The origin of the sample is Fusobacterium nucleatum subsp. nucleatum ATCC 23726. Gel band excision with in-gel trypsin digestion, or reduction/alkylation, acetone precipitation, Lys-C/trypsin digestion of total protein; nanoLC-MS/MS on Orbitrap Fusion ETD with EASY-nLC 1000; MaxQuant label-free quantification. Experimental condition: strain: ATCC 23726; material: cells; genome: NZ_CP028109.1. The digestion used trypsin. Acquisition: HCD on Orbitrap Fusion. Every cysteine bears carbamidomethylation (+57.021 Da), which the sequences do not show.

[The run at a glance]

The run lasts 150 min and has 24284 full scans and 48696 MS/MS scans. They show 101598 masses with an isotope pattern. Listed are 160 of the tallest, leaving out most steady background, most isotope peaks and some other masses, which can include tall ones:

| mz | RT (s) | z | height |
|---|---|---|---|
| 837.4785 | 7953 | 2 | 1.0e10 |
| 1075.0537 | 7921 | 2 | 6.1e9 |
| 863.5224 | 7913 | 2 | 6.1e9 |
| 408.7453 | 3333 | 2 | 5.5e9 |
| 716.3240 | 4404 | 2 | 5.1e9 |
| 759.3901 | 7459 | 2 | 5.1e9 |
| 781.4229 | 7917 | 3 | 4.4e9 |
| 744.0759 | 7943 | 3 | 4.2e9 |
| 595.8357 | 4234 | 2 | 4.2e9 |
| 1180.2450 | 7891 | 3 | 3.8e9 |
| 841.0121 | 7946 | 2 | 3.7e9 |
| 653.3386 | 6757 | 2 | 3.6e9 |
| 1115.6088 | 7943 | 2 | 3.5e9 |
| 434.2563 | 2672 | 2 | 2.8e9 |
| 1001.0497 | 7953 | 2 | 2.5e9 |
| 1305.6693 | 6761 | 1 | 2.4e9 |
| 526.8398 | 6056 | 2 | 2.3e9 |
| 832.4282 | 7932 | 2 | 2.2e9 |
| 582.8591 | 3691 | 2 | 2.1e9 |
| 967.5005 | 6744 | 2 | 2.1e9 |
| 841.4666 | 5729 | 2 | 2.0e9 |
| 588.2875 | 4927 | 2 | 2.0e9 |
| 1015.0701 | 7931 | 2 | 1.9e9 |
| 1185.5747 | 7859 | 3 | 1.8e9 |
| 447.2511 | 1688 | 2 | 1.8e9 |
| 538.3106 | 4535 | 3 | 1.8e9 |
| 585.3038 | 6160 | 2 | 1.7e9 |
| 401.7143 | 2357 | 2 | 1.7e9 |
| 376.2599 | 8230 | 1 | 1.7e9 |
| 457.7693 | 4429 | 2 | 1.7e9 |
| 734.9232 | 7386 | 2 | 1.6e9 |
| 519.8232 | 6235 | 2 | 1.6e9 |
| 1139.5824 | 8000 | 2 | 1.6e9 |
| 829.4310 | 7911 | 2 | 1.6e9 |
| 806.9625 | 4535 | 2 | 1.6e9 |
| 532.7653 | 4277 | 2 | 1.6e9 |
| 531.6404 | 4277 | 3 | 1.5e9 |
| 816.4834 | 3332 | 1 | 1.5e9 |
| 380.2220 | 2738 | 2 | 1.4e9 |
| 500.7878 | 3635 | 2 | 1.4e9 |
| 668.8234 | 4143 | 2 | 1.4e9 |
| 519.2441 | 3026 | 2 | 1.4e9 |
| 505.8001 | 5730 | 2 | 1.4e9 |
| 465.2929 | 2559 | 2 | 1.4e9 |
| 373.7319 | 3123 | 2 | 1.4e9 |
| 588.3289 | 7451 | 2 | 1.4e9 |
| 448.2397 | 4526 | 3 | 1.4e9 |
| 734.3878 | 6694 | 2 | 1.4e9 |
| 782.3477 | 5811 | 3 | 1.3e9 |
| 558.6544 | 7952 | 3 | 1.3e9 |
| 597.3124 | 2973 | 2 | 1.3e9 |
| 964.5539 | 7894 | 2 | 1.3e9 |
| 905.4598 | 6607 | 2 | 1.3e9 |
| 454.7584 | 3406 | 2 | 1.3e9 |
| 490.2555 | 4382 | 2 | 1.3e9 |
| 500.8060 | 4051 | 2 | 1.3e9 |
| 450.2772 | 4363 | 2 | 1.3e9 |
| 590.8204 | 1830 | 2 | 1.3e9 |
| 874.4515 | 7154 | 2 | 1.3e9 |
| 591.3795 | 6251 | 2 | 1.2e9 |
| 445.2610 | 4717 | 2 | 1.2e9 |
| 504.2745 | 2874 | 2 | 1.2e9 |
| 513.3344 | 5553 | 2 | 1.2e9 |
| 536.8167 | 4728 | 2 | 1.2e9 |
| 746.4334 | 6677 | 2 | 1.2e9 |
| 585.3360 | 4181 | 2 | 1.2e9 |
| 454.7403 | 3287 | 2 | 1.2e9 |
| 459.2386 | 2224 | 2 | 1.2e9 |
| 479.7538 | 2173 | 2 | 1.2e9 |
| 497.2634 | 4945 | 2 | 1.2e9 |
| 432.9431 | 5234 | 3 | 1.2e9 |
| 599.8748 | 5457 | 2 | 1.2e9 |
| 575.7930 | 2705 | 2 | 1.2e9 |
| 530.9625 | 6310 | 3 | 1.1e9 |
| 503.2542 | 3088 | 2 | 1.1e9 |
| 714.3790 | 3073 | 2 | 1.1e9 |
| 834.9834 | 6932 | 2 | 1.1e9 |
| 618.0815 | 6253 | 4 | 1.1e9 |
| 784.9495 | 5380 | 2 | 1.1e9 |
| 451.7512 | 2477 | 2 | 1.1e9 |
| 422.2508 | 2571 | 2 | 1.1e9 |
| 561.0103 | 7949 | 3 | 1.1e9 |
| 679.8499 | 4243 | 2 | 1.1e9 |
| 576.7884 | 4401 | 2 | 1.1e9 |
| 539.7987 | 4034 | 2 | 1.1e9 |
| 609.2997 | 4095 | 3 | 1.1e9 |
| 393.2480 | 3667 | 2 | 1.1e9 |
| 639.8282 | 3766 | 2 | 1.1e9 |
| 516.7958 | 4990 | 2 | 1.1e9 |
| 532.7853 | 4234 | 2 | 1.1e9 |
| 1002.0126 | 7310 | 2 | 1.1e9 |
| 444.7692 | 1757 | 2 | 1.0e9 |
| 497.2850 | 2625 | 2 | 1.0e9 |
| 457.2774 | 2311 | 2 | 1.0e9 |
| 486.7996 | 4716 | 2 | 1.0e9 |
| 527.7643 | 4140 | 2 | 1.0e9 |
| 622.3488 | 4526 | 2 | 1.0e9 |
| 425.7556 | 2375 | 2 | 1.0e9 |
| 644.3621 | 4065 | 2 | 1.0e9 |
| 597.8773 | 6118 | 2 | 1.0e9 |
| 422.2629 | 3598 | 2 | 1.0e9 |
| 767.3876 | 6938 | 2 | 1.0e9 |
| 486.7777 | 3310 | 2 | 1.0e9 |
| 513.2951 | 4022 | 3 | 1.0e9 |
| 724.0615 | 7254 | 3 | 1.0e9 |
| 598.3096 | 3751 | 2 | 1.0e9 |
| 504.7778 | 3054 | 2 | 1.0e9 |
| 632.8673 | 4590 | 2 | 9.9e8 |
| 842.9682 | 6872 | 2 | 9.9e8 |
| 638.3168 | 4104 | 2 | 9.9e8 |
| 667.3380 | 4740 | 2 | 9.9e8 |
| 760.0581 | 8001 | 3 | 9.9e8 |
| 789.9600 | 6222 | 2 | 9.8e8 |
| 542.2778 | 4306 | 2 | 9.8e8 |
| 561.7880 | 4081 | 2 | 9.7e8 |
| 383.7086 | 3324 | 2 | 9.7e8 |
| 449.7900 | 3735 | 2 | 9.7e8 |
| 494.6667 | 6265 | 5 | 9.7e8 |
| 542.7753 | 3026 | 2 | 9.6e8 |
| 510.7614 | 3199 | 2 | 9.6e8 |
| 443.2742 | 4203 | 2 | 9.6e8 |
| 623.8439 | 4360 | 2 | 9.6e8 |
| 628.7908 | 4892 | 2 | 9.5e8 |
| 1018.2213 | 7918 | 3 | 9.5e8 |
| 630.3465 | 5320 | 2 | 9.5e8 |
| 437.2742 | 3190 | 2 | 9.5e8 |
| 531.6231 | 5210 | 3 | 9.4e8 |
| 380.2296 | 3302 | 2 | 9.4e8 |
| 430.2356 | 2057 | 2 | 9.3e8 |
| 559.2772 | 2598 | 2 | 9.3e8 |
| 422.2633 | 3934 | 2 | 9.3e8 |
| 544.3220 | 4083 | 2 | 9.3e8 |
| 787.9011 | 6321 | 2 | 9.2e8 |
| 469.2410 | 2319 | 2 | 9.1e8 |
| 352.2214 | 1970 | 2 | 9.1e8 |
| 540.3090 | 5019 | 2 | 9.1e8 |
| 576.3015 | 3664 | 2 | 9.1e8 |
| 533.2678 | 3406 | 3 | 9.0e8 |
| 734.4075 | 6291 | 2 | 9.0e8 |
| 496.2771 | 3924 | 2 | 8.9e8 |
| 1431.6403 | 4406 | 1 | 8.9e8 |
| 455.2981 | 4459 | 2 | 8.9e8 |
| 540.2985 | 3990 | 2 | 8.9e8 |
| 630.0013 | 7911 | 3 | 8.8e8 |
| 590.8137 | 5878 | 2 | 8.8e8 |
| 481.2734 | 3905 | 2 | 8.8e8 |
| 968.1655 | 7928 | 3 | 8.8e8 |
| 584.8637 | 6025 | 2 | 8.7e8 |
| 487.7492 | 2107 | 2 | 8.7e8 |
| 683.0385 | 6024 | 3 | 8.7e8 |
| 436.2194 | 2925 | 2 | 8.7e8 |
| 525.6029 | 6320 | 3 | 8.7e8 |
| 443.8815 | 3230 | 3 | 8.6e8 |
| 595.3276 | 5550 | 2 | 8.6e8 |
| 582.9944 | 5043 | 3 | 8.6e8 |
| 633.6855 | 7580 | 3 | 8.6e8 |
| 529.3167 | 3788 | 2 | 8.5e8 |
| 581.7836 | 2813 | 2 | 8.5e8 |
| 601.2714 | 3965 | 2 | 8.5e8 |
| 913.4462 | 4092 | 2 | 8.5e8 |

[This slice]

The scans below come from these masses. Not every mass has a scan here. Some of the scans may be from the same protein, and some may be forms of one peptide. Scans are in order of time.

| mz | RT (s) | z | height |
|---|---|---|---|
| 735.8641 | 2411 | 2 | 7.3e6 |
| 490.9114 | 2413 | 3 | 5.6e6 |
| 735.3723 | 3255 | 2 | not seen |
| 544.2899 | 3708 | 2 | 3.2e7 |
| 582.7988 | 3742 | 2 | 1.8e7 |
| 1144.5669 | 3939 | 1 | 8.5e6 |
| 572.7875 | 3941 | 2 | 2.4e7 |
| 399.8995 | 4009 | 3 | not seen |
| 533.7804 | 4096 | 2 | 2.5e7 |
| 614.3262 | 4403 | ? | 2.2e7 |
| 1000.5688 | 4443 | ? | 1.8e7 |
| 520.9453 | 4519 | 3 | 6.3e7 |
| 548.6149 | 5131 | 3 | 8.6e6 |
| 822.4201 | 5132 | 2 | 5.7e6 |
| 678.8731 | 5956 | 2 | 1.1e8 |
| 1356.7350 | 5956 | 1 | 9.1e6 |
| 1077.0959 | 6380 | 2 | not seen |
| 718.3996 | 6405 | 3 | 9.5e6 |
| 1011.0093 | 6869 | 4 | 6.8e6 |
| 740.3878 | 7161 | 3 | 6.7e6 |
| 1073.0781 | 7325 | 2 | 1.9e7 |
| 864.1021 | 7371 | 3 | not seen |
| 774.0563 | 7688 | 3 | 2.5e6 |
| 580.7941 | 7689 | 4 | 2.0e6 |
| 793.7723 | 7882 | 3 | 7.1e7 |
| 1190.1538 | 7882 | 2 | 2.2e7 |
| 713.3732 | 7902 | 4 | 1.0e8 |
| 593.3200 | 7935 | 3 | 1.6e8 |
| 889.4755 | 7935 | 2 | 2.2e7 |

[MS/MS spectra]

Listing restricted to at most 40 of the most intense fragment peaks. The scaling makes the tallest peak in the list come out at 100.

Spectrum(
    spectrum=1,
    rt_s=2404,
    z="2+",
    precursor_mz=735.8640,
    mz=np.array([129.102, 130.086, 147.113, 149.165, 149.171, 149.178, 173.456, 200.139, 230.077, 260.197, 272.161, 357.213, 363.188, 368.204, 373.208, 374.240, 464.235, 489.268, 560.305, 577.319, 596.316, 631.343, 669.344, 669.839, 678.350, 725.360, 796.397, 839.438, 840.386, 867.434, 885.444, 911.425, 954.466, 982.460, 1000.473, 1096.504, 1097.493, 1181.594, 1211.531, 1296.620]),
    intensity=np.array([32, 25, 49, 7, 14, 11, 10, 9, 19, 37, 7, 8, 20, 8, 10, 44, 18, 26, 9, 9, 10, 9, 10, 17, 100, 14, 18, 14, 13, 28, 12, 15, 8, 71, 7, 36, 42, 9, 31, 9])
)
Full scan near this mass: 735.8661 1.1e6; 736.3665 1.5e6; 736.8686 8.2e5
Proposed peptide: DPNRVEEAAN[+0.9840]NLK
Assignment confidence: 0.95
Protein: Acetyl-coenzyme A carboxylase carboxyl transferase subunit alpha (accA, Q8RG99)
Peak assignments: {"129.102": "y1-H2O", "130.086": "y1-NH3", "147.113": "y1", "230.077": "int N[+0.9840]N", "260.197": "y2", "357.213": "y3-NH3", "368.204": "int PNR", "374.240": "y3", "489.268": "y4", "560.305": "y5", "596.316": "int PNRVE", "631.343": "y6", "669.344": "y12-H2O++", "669.839": "y12-NH3++", "678.350": "y12++", "725.360": "int PNRVEE", "840.386": "b7", "911.425": "b8", "954.466": "a9", "982.460": "b9", "1097.493": "b10", "1211.531": "b11"}

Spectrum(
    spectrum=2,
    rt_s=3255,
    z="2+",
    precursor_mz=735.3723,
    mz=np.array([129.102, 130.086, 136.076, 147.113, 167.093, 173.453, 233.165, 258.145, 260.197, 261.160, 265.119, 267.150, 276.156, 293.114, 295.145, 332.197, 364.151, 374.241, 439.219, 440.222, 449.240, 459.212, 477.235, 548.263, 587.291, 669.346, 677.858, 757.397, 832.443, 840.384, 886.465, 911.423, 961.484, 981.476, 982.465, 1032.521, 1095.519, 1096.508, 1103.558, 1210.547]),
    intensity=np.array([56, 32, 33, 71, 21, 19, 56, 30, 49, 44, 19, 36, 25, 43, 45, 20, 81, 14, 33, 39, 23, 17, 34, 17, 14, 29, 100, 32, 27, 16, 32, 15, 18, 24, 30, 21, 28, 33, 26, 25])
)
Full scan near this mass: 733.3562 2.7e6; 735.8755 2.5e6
Compared with scan 1, the neutral mass is about 0.98 Da lighter. The peaks in common include scan 1's b7, b8, b9, y1, y2 and y3. Moved by the same mass, divided by the ion's charge: scan 1's b10 to 1096.508, b11 to 1210.547, y12++ to 677.858.
Proposed peptide: DPNRVEEAANNLK
Assignment confidence: 0.99
Protein: Acetyl-coenzyme A carboxylase carboxyl transferase subunit alpha (accA, Q8RG99)
Peak assignments: {"129.102": "y1-H2O", "130.086": "y1-NH3", "147.113": "y1", "260.197": "y2", "374.241": "y3", "669.346": "y12-NH3++", "677.858": "y12++", "840.384": "b7", "911.423": "b8", "982.465": "b9", "1096.508": "b10", "1210.547": "b11"}

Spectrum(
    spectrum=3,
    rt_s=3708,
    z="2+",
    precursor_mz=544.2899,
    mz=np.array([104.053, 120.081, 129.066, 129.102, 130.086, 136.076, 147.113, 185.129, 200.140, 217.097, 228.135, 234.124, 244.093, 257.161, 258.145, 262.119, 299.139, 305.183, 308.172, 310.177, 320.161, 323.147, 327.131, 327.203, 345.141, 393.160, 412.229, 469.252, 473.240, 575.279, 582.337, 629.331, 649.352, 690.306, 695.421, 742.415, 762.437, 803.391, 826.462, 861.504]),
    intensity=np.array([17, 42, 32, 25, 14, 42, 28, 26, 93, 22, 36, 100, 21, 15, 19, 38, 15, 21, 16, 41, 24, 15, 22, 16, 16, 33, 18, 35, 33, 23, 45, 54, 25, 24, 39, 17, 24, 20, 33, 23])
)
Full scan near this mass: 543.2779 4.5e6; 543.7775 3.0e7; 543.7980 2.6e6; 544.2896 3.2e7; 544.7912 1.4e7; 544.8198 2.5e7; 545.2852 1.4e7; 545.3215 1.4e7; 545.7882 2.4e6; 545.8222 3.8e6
Proposed peptide: NFMIIGHQK
Assignment confidence: 0.99
Protein: Acetyl-coenzyme A carboxylase carboxyl transferase subunit alpha (accA, Q8RG99)
Peak assignments: {"104.053": "imm. M", "120.081": "imm. F", "129.102": "y1-H2O", "130.086": "y1-NH3", "147.113": "y1", "234.124": "a2", "257.161": "y2-H2O", "258.145": "y2-NH3", "262.119": "b2", "308.172": "int IGH", "323.147": "int GHQ", "393.160": "b3", "412.229": "y3", "469.252": "y4", "582.337": "y5", "695.421": "y6", "826.462": "y7"}
Probably mixed in: NIVIGTSVTGK (2+, m/z 544.82): b2 228.135, y3 305.183, b3 327.203, y7 649.352, y8 762.437, y9 861.504

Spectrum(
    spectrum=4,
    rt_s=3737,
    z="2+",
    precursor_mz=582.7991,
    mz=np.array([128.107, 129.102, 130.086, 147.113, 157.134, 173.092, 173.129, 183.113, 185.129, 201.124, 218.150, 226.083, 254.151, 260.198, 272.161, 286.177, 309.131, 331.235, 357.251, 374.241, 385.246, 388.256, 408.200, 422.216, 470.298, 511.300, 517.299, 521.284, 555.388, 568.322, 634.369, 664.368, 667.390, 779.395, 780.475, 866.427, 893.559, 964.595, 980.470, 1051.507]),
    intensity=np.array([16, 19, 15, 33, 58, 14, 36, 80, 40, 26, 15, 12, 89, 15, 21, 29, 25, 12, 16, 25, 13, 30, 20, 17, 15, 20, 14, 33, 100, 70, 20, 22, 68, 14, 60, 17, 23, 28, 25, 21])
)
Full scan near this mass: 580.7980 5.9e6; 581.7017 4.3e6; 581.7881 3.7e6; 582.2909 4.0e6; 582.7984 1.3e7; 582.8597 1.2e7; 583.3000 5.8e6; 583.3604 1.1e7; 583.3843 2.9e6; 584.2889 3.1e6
Proposed peptide: IANSDFEGAIK
Assignment confidence: 0.99
Protein: Riboflavin biosynthesis protein (ribF, D5RBN4)
Peak assignments: {"129.102": "y1-H2O", "130.086": "y1-NH3", "147.113": "y1", "157.134": "a2", "185.129": "b2", "260.198": "y2", "331.235": "y3", "388.256": "y4", "517.299": "y5", "664.368": "y6", "779.395": "y7", "866.427": "y8", "980.470": "y9", "1051.507": "y10"}
Probably mixed in: VTALLVGHNIK (2+, m/z 582.86): b2 201.124, b3 272.161, y3 374.241, b4 385.246, y4 511.300, y5 568.322, y6 667.390, y7 780.475, y8 893.559, y9 964.595

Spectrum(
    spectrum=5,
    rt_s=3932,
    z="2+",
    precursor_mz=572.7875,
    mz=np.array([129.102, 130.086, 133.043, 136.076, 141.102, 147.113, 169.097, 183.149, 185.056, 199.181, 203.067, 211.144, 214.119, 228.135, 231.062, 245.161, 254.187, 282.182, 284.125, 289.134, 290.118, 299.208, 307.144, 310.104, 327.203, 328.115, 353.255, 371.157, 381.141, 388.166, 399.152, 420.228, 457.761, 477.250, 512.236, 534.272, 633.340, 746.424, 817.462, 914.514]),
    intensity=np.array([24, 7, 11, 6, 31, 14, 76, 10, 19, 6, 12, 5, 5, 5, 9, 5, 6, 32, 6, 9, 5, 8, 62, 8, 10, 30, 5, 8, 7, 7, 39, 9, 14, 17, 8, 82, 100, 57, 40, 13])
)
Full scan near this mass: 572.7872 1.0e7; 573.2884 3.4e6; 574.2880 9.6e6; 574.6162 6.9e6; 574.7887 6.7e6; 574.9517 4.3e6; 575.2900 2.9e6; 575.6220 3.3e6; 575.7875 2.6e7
Proposed peptide: DDPAIVGGLCK
Assignment confidence: 0.99
Protein: Acetyl-coenzyme A carboxylase carboxyl transferase subunit alpha (accA, Q8RG99)
Peak assignments: {"129.102": "y1-H2O", "130.086": "y1-NH3", "133.043": "imm. C(cam)", "141.102": "int PA-CO", "147.113": "y1", "169.097": "int PA", "203.067": "a2", "214.119": "int VGG", "228.135": "int GGL", "231.062": "b2", "282.182": "int PAI", "284.125": "int DPA", "289.134": "y2-H2O", "290.118": "y2-NH3", "307.144": "y2", "310.104": "b3-H2O", "327.203": "int IVGG", "328.115": "b3", "371.157": "a4", "381.141": "b4-H2O", "388.166": "int GGLC", "399.152": "b4", "420.228": "y3", "457.761": "y9++", "477.250": "y4", "512.236": "b5", "534.272": "y5", "633.340": "y6", "746.424": "y7", "817.462": "y8", "914.514": "y9"}

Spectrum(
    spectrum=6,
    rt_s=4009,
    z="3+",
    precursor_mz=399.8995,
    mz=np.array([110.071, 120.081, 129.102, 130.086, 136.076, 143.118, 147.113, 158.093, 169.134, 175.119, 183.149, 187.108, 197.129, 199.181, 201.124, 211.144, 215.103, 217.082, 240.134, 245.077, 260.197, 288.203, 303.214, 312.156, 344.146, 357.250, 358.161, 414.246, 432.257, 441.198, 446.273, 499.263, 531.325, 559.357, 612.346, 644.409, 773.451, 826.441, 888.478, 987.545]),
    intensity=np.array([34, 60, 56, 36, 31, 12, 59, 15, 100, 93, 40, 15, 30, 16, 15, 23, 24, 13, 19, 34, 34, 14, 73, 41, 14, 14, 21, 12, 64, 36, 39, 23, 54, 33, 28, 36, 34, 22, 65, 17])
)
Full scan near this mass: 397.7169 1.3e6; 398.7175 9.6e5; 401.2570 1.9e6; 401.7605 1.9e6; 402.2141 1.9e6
Proposed peptide: LPVDELVEKR
Assignment confidence: 0.50
Competing matches: IPVDELVEKR (0.50)
Protein: Acetyl-coenzyme A carboxylase carboxyl transferase subunit alpha (accA, Q8RG99)
Peak assignments under the best match: {"158.093": "y1-NH3", "175.119": "y1", "183.149": "a2", "211.144": "b2", "303.214": "y2", "312.156": "int PVD", "344.146": "int VDE", "358.161": "int DEL", "414.246": "y3-H2O", "432.257": "y3", "441.198": "int PVDE", "531.325": "y4", "644.409": "y5", "773.451": "y6", "888.478": "y7", "987.545": "y8"}

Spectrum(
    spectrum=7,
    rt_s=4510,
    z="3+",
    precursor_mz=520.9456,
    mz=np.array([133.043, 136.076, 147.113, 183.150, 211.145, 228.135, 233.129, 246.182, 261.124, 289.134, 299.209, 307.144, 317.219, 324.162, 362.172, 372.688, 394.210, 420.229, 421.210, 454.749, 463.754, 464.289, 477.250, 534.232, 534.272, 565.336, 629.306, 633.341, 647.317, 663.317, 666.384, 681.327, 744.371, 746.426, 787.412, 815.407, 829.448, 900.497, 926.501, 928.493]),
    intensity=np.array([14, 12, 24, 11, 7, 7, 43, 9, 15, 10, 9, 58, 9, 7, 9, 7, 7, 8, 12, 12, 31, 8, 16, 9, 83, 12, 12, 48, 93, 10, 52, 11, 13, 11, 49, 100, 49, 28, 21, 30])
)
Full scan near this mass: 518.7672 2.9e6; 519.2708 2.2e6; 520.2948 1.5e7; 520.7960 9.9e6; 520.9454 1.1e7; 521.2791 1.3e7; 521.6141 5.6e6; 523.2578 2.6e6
Against scan 5, this peptide measures about 416.25 Da heavier. The peaks in common include scan 5's y1, y2, y3, y4, y5, y6 and y7. Shifted by that mass: that scan's b2 to 647.317 (b5 here), b3 to 744.371 (b6 here), b4 to 815.407 (b7 here), b5 to 928.493 (b8 here).
Proposed peptide: LFRDDPAIVGGLCK
Assignment confidence: 0.99
Protein: Acetyl-coenzyme A carboxylase carboxyl transferase subunit alpha (accA, Q8RG99)
Peak assignments: {"133.043": "imm. C(cam)", "147.113": "y1", "228.135": "int GGL", "289.134": "y2-H2O", "307.144": "y2", "324.162": "b5++", "372.688": "b6++", "420.229": "y3", "477.250": "y4", "534.232": "int FRDD", "534.272": "y5", "629.306": "b5-H2O", "633.341": "y6", "647.317": "b5", "744.371": "b6", "746.426": "y7", "787.412": "a7", "815.407": "b7", "900.497": "a8", "928.493": "b8"}
Probably mixed in: IPYTTFAVK (2+, m/z 520.30): b2 211.145, y2 246.182, y3 317.219, y4 464.289, y5 565.336, y6 666.384, y7 829.448, y8 926.501

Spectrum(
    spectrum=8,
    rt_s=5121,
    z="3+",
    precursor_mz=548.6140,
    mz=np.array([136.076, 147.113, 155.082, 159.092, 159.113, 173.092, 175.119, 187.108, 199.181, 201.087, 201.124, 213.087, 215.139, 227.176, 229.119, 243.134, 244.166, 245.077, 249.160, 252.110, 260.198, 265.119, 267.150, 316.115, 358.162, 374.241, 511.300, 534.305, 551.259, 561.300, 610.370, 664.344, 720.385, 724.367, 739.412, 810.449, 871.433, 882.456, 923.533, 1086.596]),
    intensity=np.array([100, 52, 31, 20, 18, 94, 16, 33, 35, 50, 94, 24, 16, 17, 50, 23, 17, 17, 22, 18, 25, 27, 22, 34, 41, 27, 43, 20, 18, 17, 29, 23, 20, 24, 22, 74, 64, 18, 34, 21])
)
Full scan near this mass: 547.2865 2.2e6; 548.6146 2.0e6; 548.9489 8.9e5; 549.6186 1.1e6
Proposed peptide: AEDLEYLAEVHNIK
Assignment confidence: 0.99
Protein: Riboflavin biosynthesis protein (ribF, D5RBN4)
Peak assignments: {"136.076": "imm. Y", "147.113": "y1", "173.092": "a2", "201.087": "b2", "201.124": "int DL-CO", "215.139": "int LE-CO", "229.119": "int DL", "243.134": "int LE", "245.077": "int ED", "252.110": "int HN", "260.198": "y2", "316.115": "b3", "358.162": "int EDL", "374.241": "y3", "511.300": "y4", "610.370": "y5", "739.412": "y6", "810.449": "y7", "923.533": "y8", "1086.596": "y9"}

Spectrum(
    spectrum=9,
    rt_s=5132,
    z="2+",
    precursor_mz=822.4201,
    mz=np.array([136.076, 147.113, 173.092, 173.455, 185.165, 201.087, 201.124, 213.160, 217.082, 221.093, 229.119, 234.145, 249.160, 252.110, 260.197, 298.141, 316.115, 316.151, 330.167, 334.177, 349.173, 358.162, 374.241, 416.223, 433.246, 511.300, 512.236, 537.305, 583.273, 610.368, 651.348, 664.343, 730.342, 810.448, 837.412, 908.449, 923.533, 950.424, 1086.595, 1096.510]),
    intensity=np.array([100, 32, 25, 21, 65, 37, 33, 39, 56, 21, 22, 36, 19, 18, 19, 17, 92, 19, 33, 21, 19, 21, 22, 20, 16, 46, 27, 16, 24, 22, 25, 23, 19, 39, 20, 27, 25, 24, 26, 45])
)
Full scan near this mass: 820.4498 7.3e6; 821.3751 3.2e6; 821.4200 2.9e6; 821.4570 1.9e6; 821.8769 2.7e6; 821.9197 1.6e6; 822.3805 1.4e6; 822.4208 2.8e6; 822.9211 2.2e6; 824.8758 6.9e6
The same neutral mass as scan 8, at another charge and at about the same time. Recurring here: that scan's y1, y2, y3, y4, y5, y7, y8 and y9.
Proposed peptide: AEDLEYLAEVHNIK
Assignment confidence: 0.99
Protein: Riboflavin biosynthesis protein (ribF, D5RBN4)
Peak assignments: {"136.076": "imm. Y", "147.113": "y1", "173.092": "a2", "201.087": "b2", "260.197": "y2", "316.115": "b3", "358.162": "int EDL", "374.241": "y3", "511.300": "y4", "610.368": "y5", "810.448": "y7", "923.533": "y8", "1086.595": "y9"}
Probably mixed in: IVYGIGMAADNGGYIK (2+, m/z 821.42): b2 213.160, b4 433.246, y5 537.305, y6 651.348, y8 837.412, y9 908.449, y11 1096.510

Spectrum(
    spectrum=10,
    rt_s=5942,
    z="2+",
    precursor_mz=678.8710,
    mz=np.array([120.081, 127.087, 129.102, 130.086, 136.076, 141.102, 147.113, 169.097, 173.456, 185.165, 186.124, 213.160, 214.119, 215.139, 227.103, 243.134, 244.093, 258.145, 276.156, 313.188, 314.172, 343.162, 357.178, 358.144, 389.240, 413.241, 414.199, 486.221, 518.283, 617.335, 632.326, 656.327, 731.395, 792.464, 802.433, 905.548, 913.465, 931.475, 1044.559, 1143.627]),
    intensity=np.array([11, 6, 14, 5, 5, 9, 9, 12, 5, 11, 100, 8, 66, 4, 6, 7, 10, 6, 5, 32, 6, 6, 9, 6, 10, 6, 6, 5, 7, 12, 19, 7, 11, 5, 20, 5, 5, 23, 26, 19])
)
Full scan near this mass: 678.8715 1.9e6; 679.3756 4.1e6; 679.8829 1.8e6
Proposed peptide: NVVLEAVNELEK
Assignment confidence: 0.99
Protein: Acetyl-coenzyme A carboxylase carboxyl transferase subunit alpha (accA, Q8RG99)
Peak assignments: {"129.102": "y1-H2O", "130.086": "y1-NH3", "147.113": "y1", "185.165": "int VL-CO", "186.124": "a2", "213.160": "int VL", "214.119": "b2", "215.139": "int LE-CO", "243.134": "int LE", "244.093": "int NE", "258.145": "y2-H2O", "276.156": "y2", "313.188": "b3", "314.172": "int LEA", "343.162": "int VNE", "357.178": "int NEL", "389.240": "y3", "413.241": "int VLEA", "414.199": "int EAVN", "486.221": "int NELE", "518.283": "y4", "632.326": "y5", "731.395": "y6", "802.433": "y7", "913.465": "y8-H2O", "931.475": "y8", "1044.559": "y9", "1143.627": "y10"}

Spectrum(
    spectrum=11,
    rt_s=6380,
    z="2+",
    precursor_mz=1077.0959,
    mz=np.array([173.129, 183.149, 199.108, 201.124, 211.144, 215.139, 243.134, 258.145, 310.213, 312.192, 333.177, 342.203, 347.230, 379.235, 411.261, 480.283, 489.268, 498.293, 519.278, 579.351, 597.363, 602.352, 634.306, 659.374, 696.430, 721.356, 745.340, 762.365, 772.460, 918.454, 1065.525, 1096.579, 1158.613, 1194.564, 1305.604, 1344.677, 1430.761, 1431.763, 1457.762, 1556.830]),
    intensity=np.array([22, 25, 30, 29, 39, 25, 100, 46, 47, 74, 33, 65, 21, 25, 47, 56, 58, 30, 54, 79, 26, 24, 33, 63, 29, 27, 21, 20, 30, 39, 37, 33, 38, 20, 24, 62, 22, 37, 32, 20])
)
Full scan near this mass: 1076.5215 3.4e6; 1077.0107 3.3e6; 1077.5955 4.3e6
Proposed peptide: TPIVSVVIGEGGSGGALGLGVADK
Assignment confidence: 0.99
Protein: a variant or close relative of Acetyl-coenzyme A carboxylase carboxyl transferase subunit alpha (accA, Q8RG99)
Peak assignments: {"183.149": "int PI-CO", "199.108": "b2", "211.144": "int PI", "310.213": "int PIV", "312.192": "b3", "333.177": "y3", "411.261": "b4", "480.283": "b5-H2O", "489.268": "y5", "498.293": "b5", "579.351": "b6-H2O", "597.363": "b6", "602.352": "y6", "659.374": "y7", "696.430": "b7", "772.460": "y8", "1158.613": "y14", "1344.677": "y16", "1457.762": "y17", "1556.830": "y18"}
Probably mixed in: SLGMEEALQEFGVQDGDTVK (2+, m/z 1077.01): b2 201.124, b3 258.145, y3 347.230, y5 519.278, y6 634.306, y7 762.365, y9 918.454, y10 1065.525, y11 1194.564

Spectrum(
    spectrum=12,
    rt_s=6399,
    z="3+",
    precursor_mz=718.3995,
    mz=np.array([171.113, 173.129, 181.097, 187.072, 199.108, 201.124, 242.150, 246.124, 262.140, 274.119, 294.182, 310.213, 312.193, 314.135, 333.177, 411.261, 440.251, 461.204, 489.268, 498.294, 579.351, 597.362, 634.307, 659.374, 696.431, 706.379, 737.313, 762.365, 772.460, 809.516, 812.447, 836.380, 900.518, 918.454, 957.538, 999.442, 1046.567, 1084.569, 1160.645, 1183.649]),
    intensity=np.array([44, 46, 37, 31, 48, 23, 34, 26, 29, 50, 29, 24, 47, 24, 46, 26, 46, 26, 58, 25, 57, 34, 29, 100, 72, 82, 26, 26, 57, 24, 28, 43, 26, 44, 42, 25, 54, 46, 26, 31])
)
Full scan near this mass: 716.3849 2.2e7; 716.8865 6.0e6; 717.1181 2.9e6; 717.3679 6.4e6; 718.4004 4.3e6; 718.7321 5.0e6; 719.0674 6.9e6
The same neutral mass as scan 11, in a different charge state and at about the same time. The peaks in common include that scan's b4, b5, b6, b7, y3, y5, y7 and y8.
Proposed peptide: TPIVSVVIGEGGSGGALGLGVADK
Assignment confidence: 0.99
Protein: a variant or close relative of Acetyl-coenzyme A carboxylase carboxyl transferase subunit alpha (accA, Q8RG99)
Peak assignments: {"171.113": "a2", "181.097": "b2-H2O", "187.072": "int GE", "199.108": "b2", "242.150": "int GAL", "262.140": "y2", "294.182": "b3-H2O", "310.213": "int PIV", "312.193": "b3", "333.177": "y3", "411.261": "b4", "489.268": "y5", "498.294": "b5", "579.351": "b6-H2O", "597.362": "b6", "659.374": "y7", "696.431": "b7", "772.460": "y8", "809.516": "b8", "900.518": "y10", "957.538": "y11", "1084.569": "y13-NH3"}

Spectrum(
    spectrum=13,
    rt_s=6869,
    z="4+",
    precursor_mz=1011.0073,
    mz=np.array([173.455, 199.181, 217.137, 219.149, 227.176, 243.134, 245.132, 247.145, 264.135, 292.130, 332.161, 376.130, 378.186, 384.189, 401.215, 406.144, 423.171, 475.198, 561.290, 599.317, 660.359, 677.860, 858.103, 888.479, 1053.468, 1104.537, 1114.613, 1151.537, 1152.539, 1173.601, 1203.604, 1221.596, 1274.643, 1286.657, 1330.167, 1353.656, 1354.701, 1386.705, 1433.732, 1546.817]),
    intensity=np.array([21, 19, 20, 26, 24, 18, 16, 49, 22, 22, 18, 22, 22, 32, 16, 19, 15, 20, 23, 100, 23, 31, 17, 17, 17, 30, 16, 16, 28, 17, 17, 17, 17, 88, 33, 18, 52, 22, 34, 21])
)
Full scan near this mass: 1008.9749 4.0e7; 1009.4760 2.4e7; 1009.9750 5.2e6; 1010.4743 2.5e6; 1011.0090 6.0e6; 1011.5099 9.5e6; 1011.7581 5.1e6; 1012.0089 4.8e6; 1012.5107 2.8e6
Proposed peptide: VFMLENSVYSVISPEGCAAILYKDPNRVEEAANNLK
Assignment confidence: 0.60
Competing matches: none of these (0.40)
Protein: Acetyl-coenzyme A carboxylase carboxyl transferase subunit alpha (accA, Q8RG99), if the peptide is right
Peak assignments: {"219.149": "a2", "247.145": "b2", "378.186": "b3", "677.860": "y12++", "858.103": "y23+++", "1152.539": "b10-H2O", "1173.601": "y21++", "1286.657": "b23++", "1330.167": "y24++", "1354.701": "y12", "1386.705": "y25++"}

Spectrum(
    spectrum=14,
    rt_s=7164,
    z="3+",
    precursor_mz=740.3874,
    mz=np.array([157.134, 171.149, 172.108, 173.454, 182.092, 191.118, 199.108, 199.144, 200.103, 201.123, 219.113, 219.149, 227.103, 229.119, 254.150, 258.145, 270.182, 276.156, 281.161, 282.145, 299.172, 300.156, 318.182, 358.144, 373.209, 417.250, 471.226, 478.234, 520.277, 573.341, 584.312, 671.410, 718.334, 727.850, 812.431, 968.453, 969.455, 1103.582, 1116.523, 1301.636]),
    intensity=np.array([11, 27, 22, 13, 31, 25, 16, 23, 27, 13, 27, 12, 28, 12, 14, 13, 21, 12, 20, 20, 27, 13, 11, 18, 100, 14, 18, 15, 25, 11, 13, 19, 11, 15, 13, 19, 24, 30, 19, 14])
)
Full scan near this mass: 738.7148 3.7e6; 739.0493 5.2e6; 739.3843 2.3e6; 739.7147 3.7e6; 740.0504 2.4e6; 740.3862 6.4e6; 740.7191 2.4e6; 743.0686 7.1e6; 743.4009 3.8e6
Proposed peptide: QAVVFTFANHPMEILFPEK at M+1
Assignment confidence: 0.90
Protein: Riboflavin biosynthesis protein (ribF, D5RBN4)
Peak assignments: {"171.149": "int VV-CO", "172.108": "a2", "182.092": "b2-H2O", "191.118": "int FA-CO", "199.108": "int PE-CO", "199.144": "int VV", "200.103": "b2", "219.113": "int FA", "227.103": "int PE", "258.145": "y2-H2O", "270.182": "int AVV", "276.156": "y2", "281.161": "b3-H2O", "282.145": "b3-NH3", "299.172": "b3", "358.144": "int PME", "373.209": "y3", "417.250": "int AVVF", "471.226": "int PMEI", "520.277": "y4", "584.312": "int PMEIL", "727.850": "b13-H2O++", "1103.582": "y9"}

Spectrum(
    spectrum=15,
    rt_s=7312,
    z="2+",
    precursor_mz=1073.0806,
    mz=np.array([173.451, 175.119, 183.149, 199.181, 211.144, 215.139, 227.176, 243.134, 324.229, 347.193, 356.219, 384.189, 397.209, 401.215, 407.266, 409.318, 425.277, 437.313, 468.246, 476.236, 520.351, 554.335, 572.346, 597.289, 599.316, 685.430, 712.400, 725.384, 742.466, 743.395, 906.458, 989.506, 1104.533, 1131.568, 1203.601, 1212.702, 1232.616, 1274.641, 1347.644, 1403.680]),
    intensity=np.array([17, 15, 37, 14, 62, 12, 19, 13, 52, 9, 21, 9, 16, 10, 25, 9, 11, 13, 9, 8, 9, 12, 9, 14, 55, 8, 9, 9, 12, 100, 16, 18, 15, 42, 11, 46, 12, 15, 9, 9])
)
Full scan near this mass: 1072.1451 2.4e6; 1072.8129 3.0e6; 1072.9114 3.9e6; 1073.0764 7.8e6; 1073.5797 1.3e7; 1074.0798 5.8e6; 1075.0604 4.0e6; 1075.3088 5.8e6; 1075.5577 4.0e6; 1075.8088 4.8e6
Proposed peptide: LPILTFIDTPGAYPGLEAEK
Assignment confidence: 0.99
Protein: Acetyl-coenzyme A carboxylase carboxyl transferase subunit alpha (accA, Q8RG99)
Peak assignments: {"183.149": "a2", "199.181": "int IL-CO", "211.144": "b2", "215.139": "int LT", "227.176": "int IL", "243.134": "int LE", "324.229": "b3", "347.193": "y3", "397.209": "int PGLE", "409.318": "a4", "425.277": "int PILT", "437.313": "b4", "468.246": "int PGLEA", "476.236": "y4", "520.351": "b5-H2O", "572.346": "int PILTF", "597.289": "int PGLEAE", "685.430": "b6", "725.384": "y7-H2O", "743.395": "y7", "906.458": "y8", "1131.568": "y11", "1232.616": "y12", "1347.644": "y13"}

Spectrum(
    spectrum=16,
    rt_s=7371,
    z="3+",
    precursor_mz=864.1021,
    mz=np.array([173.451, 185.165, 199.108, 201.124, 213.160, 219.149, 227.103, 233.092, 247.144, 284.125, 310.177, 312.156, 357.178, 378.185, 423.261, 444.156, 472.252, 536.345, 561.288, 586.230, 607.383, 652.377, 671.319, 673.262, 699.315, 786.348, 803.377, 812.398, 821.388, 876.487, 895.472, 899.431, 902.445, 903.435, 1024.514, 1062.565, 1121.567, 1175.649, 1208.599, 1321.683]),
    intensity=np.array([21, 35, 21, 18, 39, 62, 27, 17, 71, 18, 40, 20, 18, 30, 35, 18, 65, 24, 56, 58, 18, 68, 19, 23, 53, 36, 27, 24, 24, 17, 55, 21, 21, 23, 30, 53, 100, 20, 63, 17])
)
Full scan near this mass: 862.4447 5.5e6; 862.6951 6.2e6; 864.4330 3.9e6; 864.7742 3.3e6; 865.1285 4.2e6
Proposed peptide: VFMLENSVYSVISPEGCAAILYK
Assignment confidence: 0.99
Protein: Acetyl-coenzyme A carboxylase carboxyl transferase subunit alpha (accA, Q8RG99)
Peak assignments: {"185.165": "int VI-CO", "199.108": "int PE-CO", "201.124": "int IS", "213.160": "int VI", "219.149": "a2", "227.103": "int PE", "247.144": "b2", "284.125": "int PEG", "310.177": "y2", "357.178": "int LEN", "378.185": "b3", "423.261": "y3", "444.156": "int PEGC", "536.345": "y4", "561.288": "y10++", "586.230": "int PEGCAA", "607.383": "y5", "803.377": "b7-H2O", "821.388": "b7", "895.472": "y8", "902.445": "b8-H2O", "903.435": "b8-NH3", "1024.514": "y9", "1121.567": "y10", "1208.599": "y11", "1321.683": "y12"}

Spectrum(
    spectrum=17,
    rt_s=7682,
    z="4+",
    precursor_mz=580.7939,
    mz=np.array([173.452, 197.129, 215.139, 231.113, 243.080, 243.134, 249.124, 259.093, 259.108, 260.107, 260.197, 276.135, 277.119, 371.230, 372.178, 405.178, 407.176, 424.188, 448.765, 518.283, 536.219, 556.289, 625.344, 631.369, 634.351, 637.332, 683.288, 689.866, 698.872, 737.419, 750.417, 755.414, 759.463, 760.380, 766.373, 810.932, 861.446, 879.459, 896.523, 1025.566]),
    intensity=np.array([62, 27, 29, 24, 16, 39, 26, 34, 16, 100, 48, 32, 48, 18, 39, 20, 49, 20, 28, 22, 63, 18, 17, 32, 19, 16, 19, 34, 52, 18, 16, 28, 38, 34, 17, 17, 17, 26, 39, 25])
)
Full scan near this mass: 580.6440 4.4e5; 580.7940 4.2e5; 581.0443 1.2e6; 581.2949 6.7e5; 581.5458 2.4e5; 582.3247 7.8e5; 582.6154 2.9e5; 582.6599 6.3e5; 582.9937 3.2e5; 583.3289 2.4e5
Proposed peptide: MQFEFQIEELEHKIEELK
Assignment confidence: 0.99
Protein: Acetyl-coenzyme A carboxylase carboxyl transferase subunit alpha (accA, Q8RG99)
Peak assignments: {"215.139": "int IE-CO", "243.080": "b2-NH3", "243.134": "int IE", "249.124": "int FE-CO", "259.093": "int EE", "259.108": "int FE-H2O", "260.107": "b2", "260.197": "y2", "276.135": "int QF", "277.119": "int FE", "371.230": "y3-H2O", "372.178": "int IEE", "405.178": "int QFE", "407.176": "b3", "424.188": "int FEF", "448.765": "y7++", "518.283": "y4", "536.219": "b4", "625.344": "y10-H2O++", "631.369": "y5", "634.351": "y10++", "683.288": "b5", "689.866": "y11-H2O++", "698.872": "y11++", "755.414": "y12++", "759.463": "y6", "810.932": "y13-NH3++", "896.523": "y7", "1025.566": "y8"}

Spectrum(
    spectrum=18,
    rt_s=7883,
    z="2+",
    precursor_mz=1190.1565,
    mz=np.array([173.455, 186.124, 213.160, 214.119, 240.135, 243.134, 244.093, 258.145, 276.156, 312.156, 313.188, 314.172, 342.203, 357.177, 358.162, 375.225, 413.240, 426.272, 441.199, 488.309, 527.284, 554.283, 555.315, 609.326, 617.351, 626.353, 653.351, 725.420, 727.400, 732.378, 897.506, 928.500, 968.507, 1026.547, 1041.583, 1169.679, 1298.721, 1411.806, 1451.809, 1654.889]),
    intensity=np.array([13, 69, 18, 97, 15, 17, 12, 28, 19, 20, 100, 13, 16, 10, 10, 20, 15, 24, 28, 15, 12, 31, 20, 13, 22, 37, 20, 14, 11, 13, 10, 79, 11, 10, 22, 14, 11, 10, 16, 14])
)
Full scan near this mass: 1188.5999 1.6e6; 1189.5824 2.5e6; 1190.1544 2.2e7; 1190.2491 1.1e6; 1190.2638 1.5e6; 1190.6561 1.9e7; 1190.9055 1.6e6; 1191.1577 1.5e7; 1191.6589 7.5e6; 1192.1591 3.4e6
Relative to scan 10, the neutral mass is about 1022.57 Da heavier. The peaks in common include scan 10's b2, b3 and y2. Shifted by that mass: scan 10's y1 to 1169.679 (y10 here), y3 to 1411.806 (y12 here), y5 to 1654.889 (y14 here).
Proposed peptide: NVVLEAVNELEKLPVDELVEK
Assignment confidence: 0.99
Protein: Acetyl-coenzyme A carboxylase carboxyl transferase subunit alpha (accA, Q8RG99)
Peak assignments: {"186.124": "a2", "213.160": "int VL", "214.119": "b2", "243.134": "int LE", "244.093": "int NE", "258.145": "y2-H2O", "276.156": "y2", "312.156": "int PVD", "313.188": "b3", "314.172": "int LEA", "342.203": "int VLE", "357.177": "int NEL", "358.162": "int DEL", "375.225": "y3", "413.240": "int VLEA", "426.272": "b4", "441.199": "int PVDE", "488.309": "y4", "554.283": "int PVDEL", "555.315": "b5", "609.326": "b6-NH3", "617.351": "y5", "626.353": "b6", "653.351": "int PVDELV", "725.420": "b7", "732.378": "y6", "928.500": "y8", "968.507": "b9", "1041.583": "y9", "1169.679": "y10", "1298.721": "y11", "1411.806": "y12", "1451.809": "b13", "1654.889": "y14"}

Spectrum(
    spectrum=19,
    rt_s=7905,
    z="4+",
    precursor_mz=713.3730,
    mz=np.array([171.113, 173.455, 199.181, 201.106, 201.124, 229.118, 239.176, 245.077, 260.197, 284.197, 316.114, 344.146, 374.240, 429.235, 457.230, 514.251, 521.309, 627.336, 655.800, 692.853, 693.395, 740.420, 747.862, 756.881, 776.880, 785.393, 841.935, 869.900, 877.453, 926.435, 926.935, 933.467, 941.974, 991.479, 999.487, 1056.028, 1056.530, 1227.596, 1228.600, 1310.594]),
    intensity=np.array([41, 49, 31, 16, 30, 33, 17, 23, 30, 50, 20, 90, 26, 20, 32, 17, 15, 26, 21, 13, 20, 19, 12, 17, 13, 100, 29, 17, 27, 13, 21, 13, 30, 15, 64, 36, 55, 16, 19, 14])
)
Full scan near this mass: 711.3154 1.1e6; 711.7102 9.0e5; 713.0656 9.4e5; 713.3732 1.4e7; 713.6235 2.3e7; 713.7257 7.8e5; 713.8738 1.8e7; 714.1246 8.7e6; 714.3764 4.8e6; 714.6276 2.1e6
Proposed peptide: IGLIDDIIDEALGGAHRGPEDTAFNLK
Assignment confidence: 0.99
Protein: a variant or close relative of Acetyl-coenzyme A carboxylase carboxyl transferase subunit alpha (accA, Q8RG99)
Peak assignments: {"171.113": "b2", "201.124": "int ID-CO", "229.118": "int ID", "245.077": "int DE", "260.197": "y2", "284.197": "b3", "316.114": "int DEA", "344.146": "int IDD", "374.240": "y3", "457.230": "int LIDD", "521.309": "y4", "627.336": "b6", "692.853": "y12++", "693.395": "y6", "740.420": "b7", "756.881": "y14++", "776.880": "y15-NH3++", "785.393": "y15++", "841.935": "y16++", "877.453": "y17++", "933.467": "y18-NH3++", "941.974": "y18++", "999.487": "y19++", "1056.028": "y20++", "1056.530": "y20++ isotope", "1227.596": "y23++"}

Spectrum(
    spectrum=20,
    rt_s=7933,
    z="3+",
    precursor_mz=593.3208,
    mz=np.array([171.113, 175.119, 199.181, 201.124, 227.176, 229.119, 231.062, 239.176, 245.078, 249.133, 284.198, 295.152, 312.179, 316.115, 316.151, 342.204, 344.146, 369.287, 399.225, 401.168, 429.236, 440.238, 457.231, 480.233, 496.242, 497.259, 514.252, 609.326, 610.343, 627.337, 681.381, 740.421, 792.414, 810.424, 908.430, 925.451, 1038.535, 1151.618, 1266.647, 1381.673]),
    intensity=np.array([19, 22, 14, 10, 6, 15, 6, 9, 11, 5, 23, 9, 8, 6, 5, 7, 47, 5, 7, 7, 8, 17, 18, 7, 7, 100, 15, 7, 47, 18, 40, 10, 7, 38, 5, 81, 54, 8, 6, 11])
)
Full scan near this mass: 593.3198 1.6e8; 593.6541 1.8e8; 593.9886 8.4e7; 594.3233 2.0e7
Relative to scan 19, the neutral mass is about 1072.52 Da lighter. Shared peaks include that scan's b2, b3, b6 and b7. Shifted by that mass, divided by the ion's charge: scan 19's y15++ to 249.133 (y5++ here).
Proposed peptide: IGLIDDIIDEALGGAHR
Assignment confidence: 0.99
Protein: a variant or close relative of Acetyl-coenzyme A carboxylase carboxyl transferase subunit alpha (accA, Q8RG99)
Peak assignments: {"171.113": "b2", "175.119": "y1", "199.181": "int LI-CO", "201.124": "int ID-CO", "227.176": "int LI", "229.119": "int ID", "231.062": "int DD", "245.078": "int DE", "249.133": "y5++", "284.198": "b3", "295.152": "y2-NH3", "312.179": "y2", "316.115": "int DEA", "342.204": "int LID", "344.146": "int IDD", "399.225": "int GLID", "440.238": "y4", "457.231": "int LIDD", "480.233": "y5-NH3", "497.259": "y5", "609.326": "b6-H2O", "610.343": "y6", "627.337": "b6", "681.381": "y7", "740.421": "b7", "792.414": "y8-H2O", "810.424": "y8", "908.430": "y9-NH3", "925.451": "y9", "1038.535": "y10", "1151.618": "y11", "1266.647": "y12", "1381.673": "y13"}

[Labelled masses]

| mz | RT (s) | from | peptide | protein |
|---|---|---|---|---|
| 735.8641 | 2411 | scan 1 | DPNRVEEAAN[+0.9840]NLK | accA |
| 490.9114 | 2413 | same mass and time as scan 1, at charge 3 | DPNRVEEAAN[+0.9840]NLK | accA |
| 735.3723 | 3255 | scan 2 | DPNRVEEAANNLK | accA |
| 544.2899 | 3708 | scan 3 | NFMIIGHQK | accA |
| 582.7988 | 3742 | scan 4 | IANSDFEGAIK | ribF |
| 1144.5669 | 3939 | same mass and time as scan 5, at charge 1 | DDPAIVGGLCK | accA |
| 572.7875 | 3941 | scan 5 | DDPAIVGGLCK | accA |
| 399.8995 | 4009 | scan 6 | LPVDELVEKR (I or L uncertain) | accA |
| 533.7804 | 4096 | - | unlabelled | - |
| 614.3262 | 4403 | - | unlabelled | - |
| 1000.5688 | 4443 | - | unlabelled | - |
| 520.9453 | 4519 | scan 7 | LFRDDPAIVGGLCK | accA |
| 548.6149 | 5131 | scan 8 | AEDLEYLAEVHNIK | ribF |
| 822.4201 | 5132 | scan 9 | AEDLEYLAEVHNIK | ribF |
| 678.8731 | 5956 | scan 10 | NVVLEAVNELEK | accA |
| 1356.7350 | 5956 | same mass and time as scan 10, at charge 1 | NVVLEAVNELEK | accA |
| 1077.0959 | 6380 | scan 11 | TPIVSVVIGEGGSGGALGLGVADK | a variant or close relative of accA |
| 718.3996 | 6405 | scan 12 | TPIVSVVIGEGGSGGALGLGVADK | a variant or close relative of accA |
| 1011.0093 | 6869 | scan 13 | VFMLENSVYSVISPEGCAAILYKDPNRVEEAANNLK (uncertain) | accA, if the peptide is right |
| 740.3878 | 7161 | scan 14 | QAVVFTFANHPMEILFPEK at M+1 | ribF |
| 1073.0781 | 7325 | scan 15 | LPILTFIDTPGAYPGLEAEK | accA |
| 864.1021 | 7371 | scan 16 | VFMLENSVYSVISPEGCAAILYK | accA |
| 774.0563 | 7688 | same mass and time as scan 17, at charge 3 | MQFEFQIEELEHKIEELK | accA |
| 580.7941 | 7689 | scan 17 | MQFEFQIEELEHKIEELK | accA |
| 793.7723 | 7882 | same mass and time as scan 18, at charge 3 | NVVLEAVNELEKLPVDELVEK | accA |
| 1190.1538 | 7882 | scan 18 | NVVLEAVNELEKLPVDELVEK | accA |
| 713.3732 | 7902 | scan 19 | IGLIDDIIDEALGGAHRGPEDTAFNLK | a variant or close relative of accA |
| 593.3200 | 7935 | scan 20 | IGLIDDIIDEALGGAHR | a variant or close relative of accA |
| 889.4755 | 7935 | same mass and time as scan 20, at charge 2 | IGLIDDIIDEALGGAHR | a variant or close relative of accA |

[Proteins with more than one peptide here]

- Scans 1, 2, 3, 5, 6, 7, 10, 11, 12, 15, 16, 17, 18, 19 and 20: 13 peptides of Acetyl-coenzyme A carboxylase carboxyl transferase subunit alpha (accA, Q8RG99) or of its close relatives. Scan 13 may belong here too.
- Scans 4, 8, 9 and 14: 3 peptides of Riboflavin biosynthesis protein (ribF, D5RBN4). These scans cover residues 48-66, 135-148 and 171-181 of its 319 residues.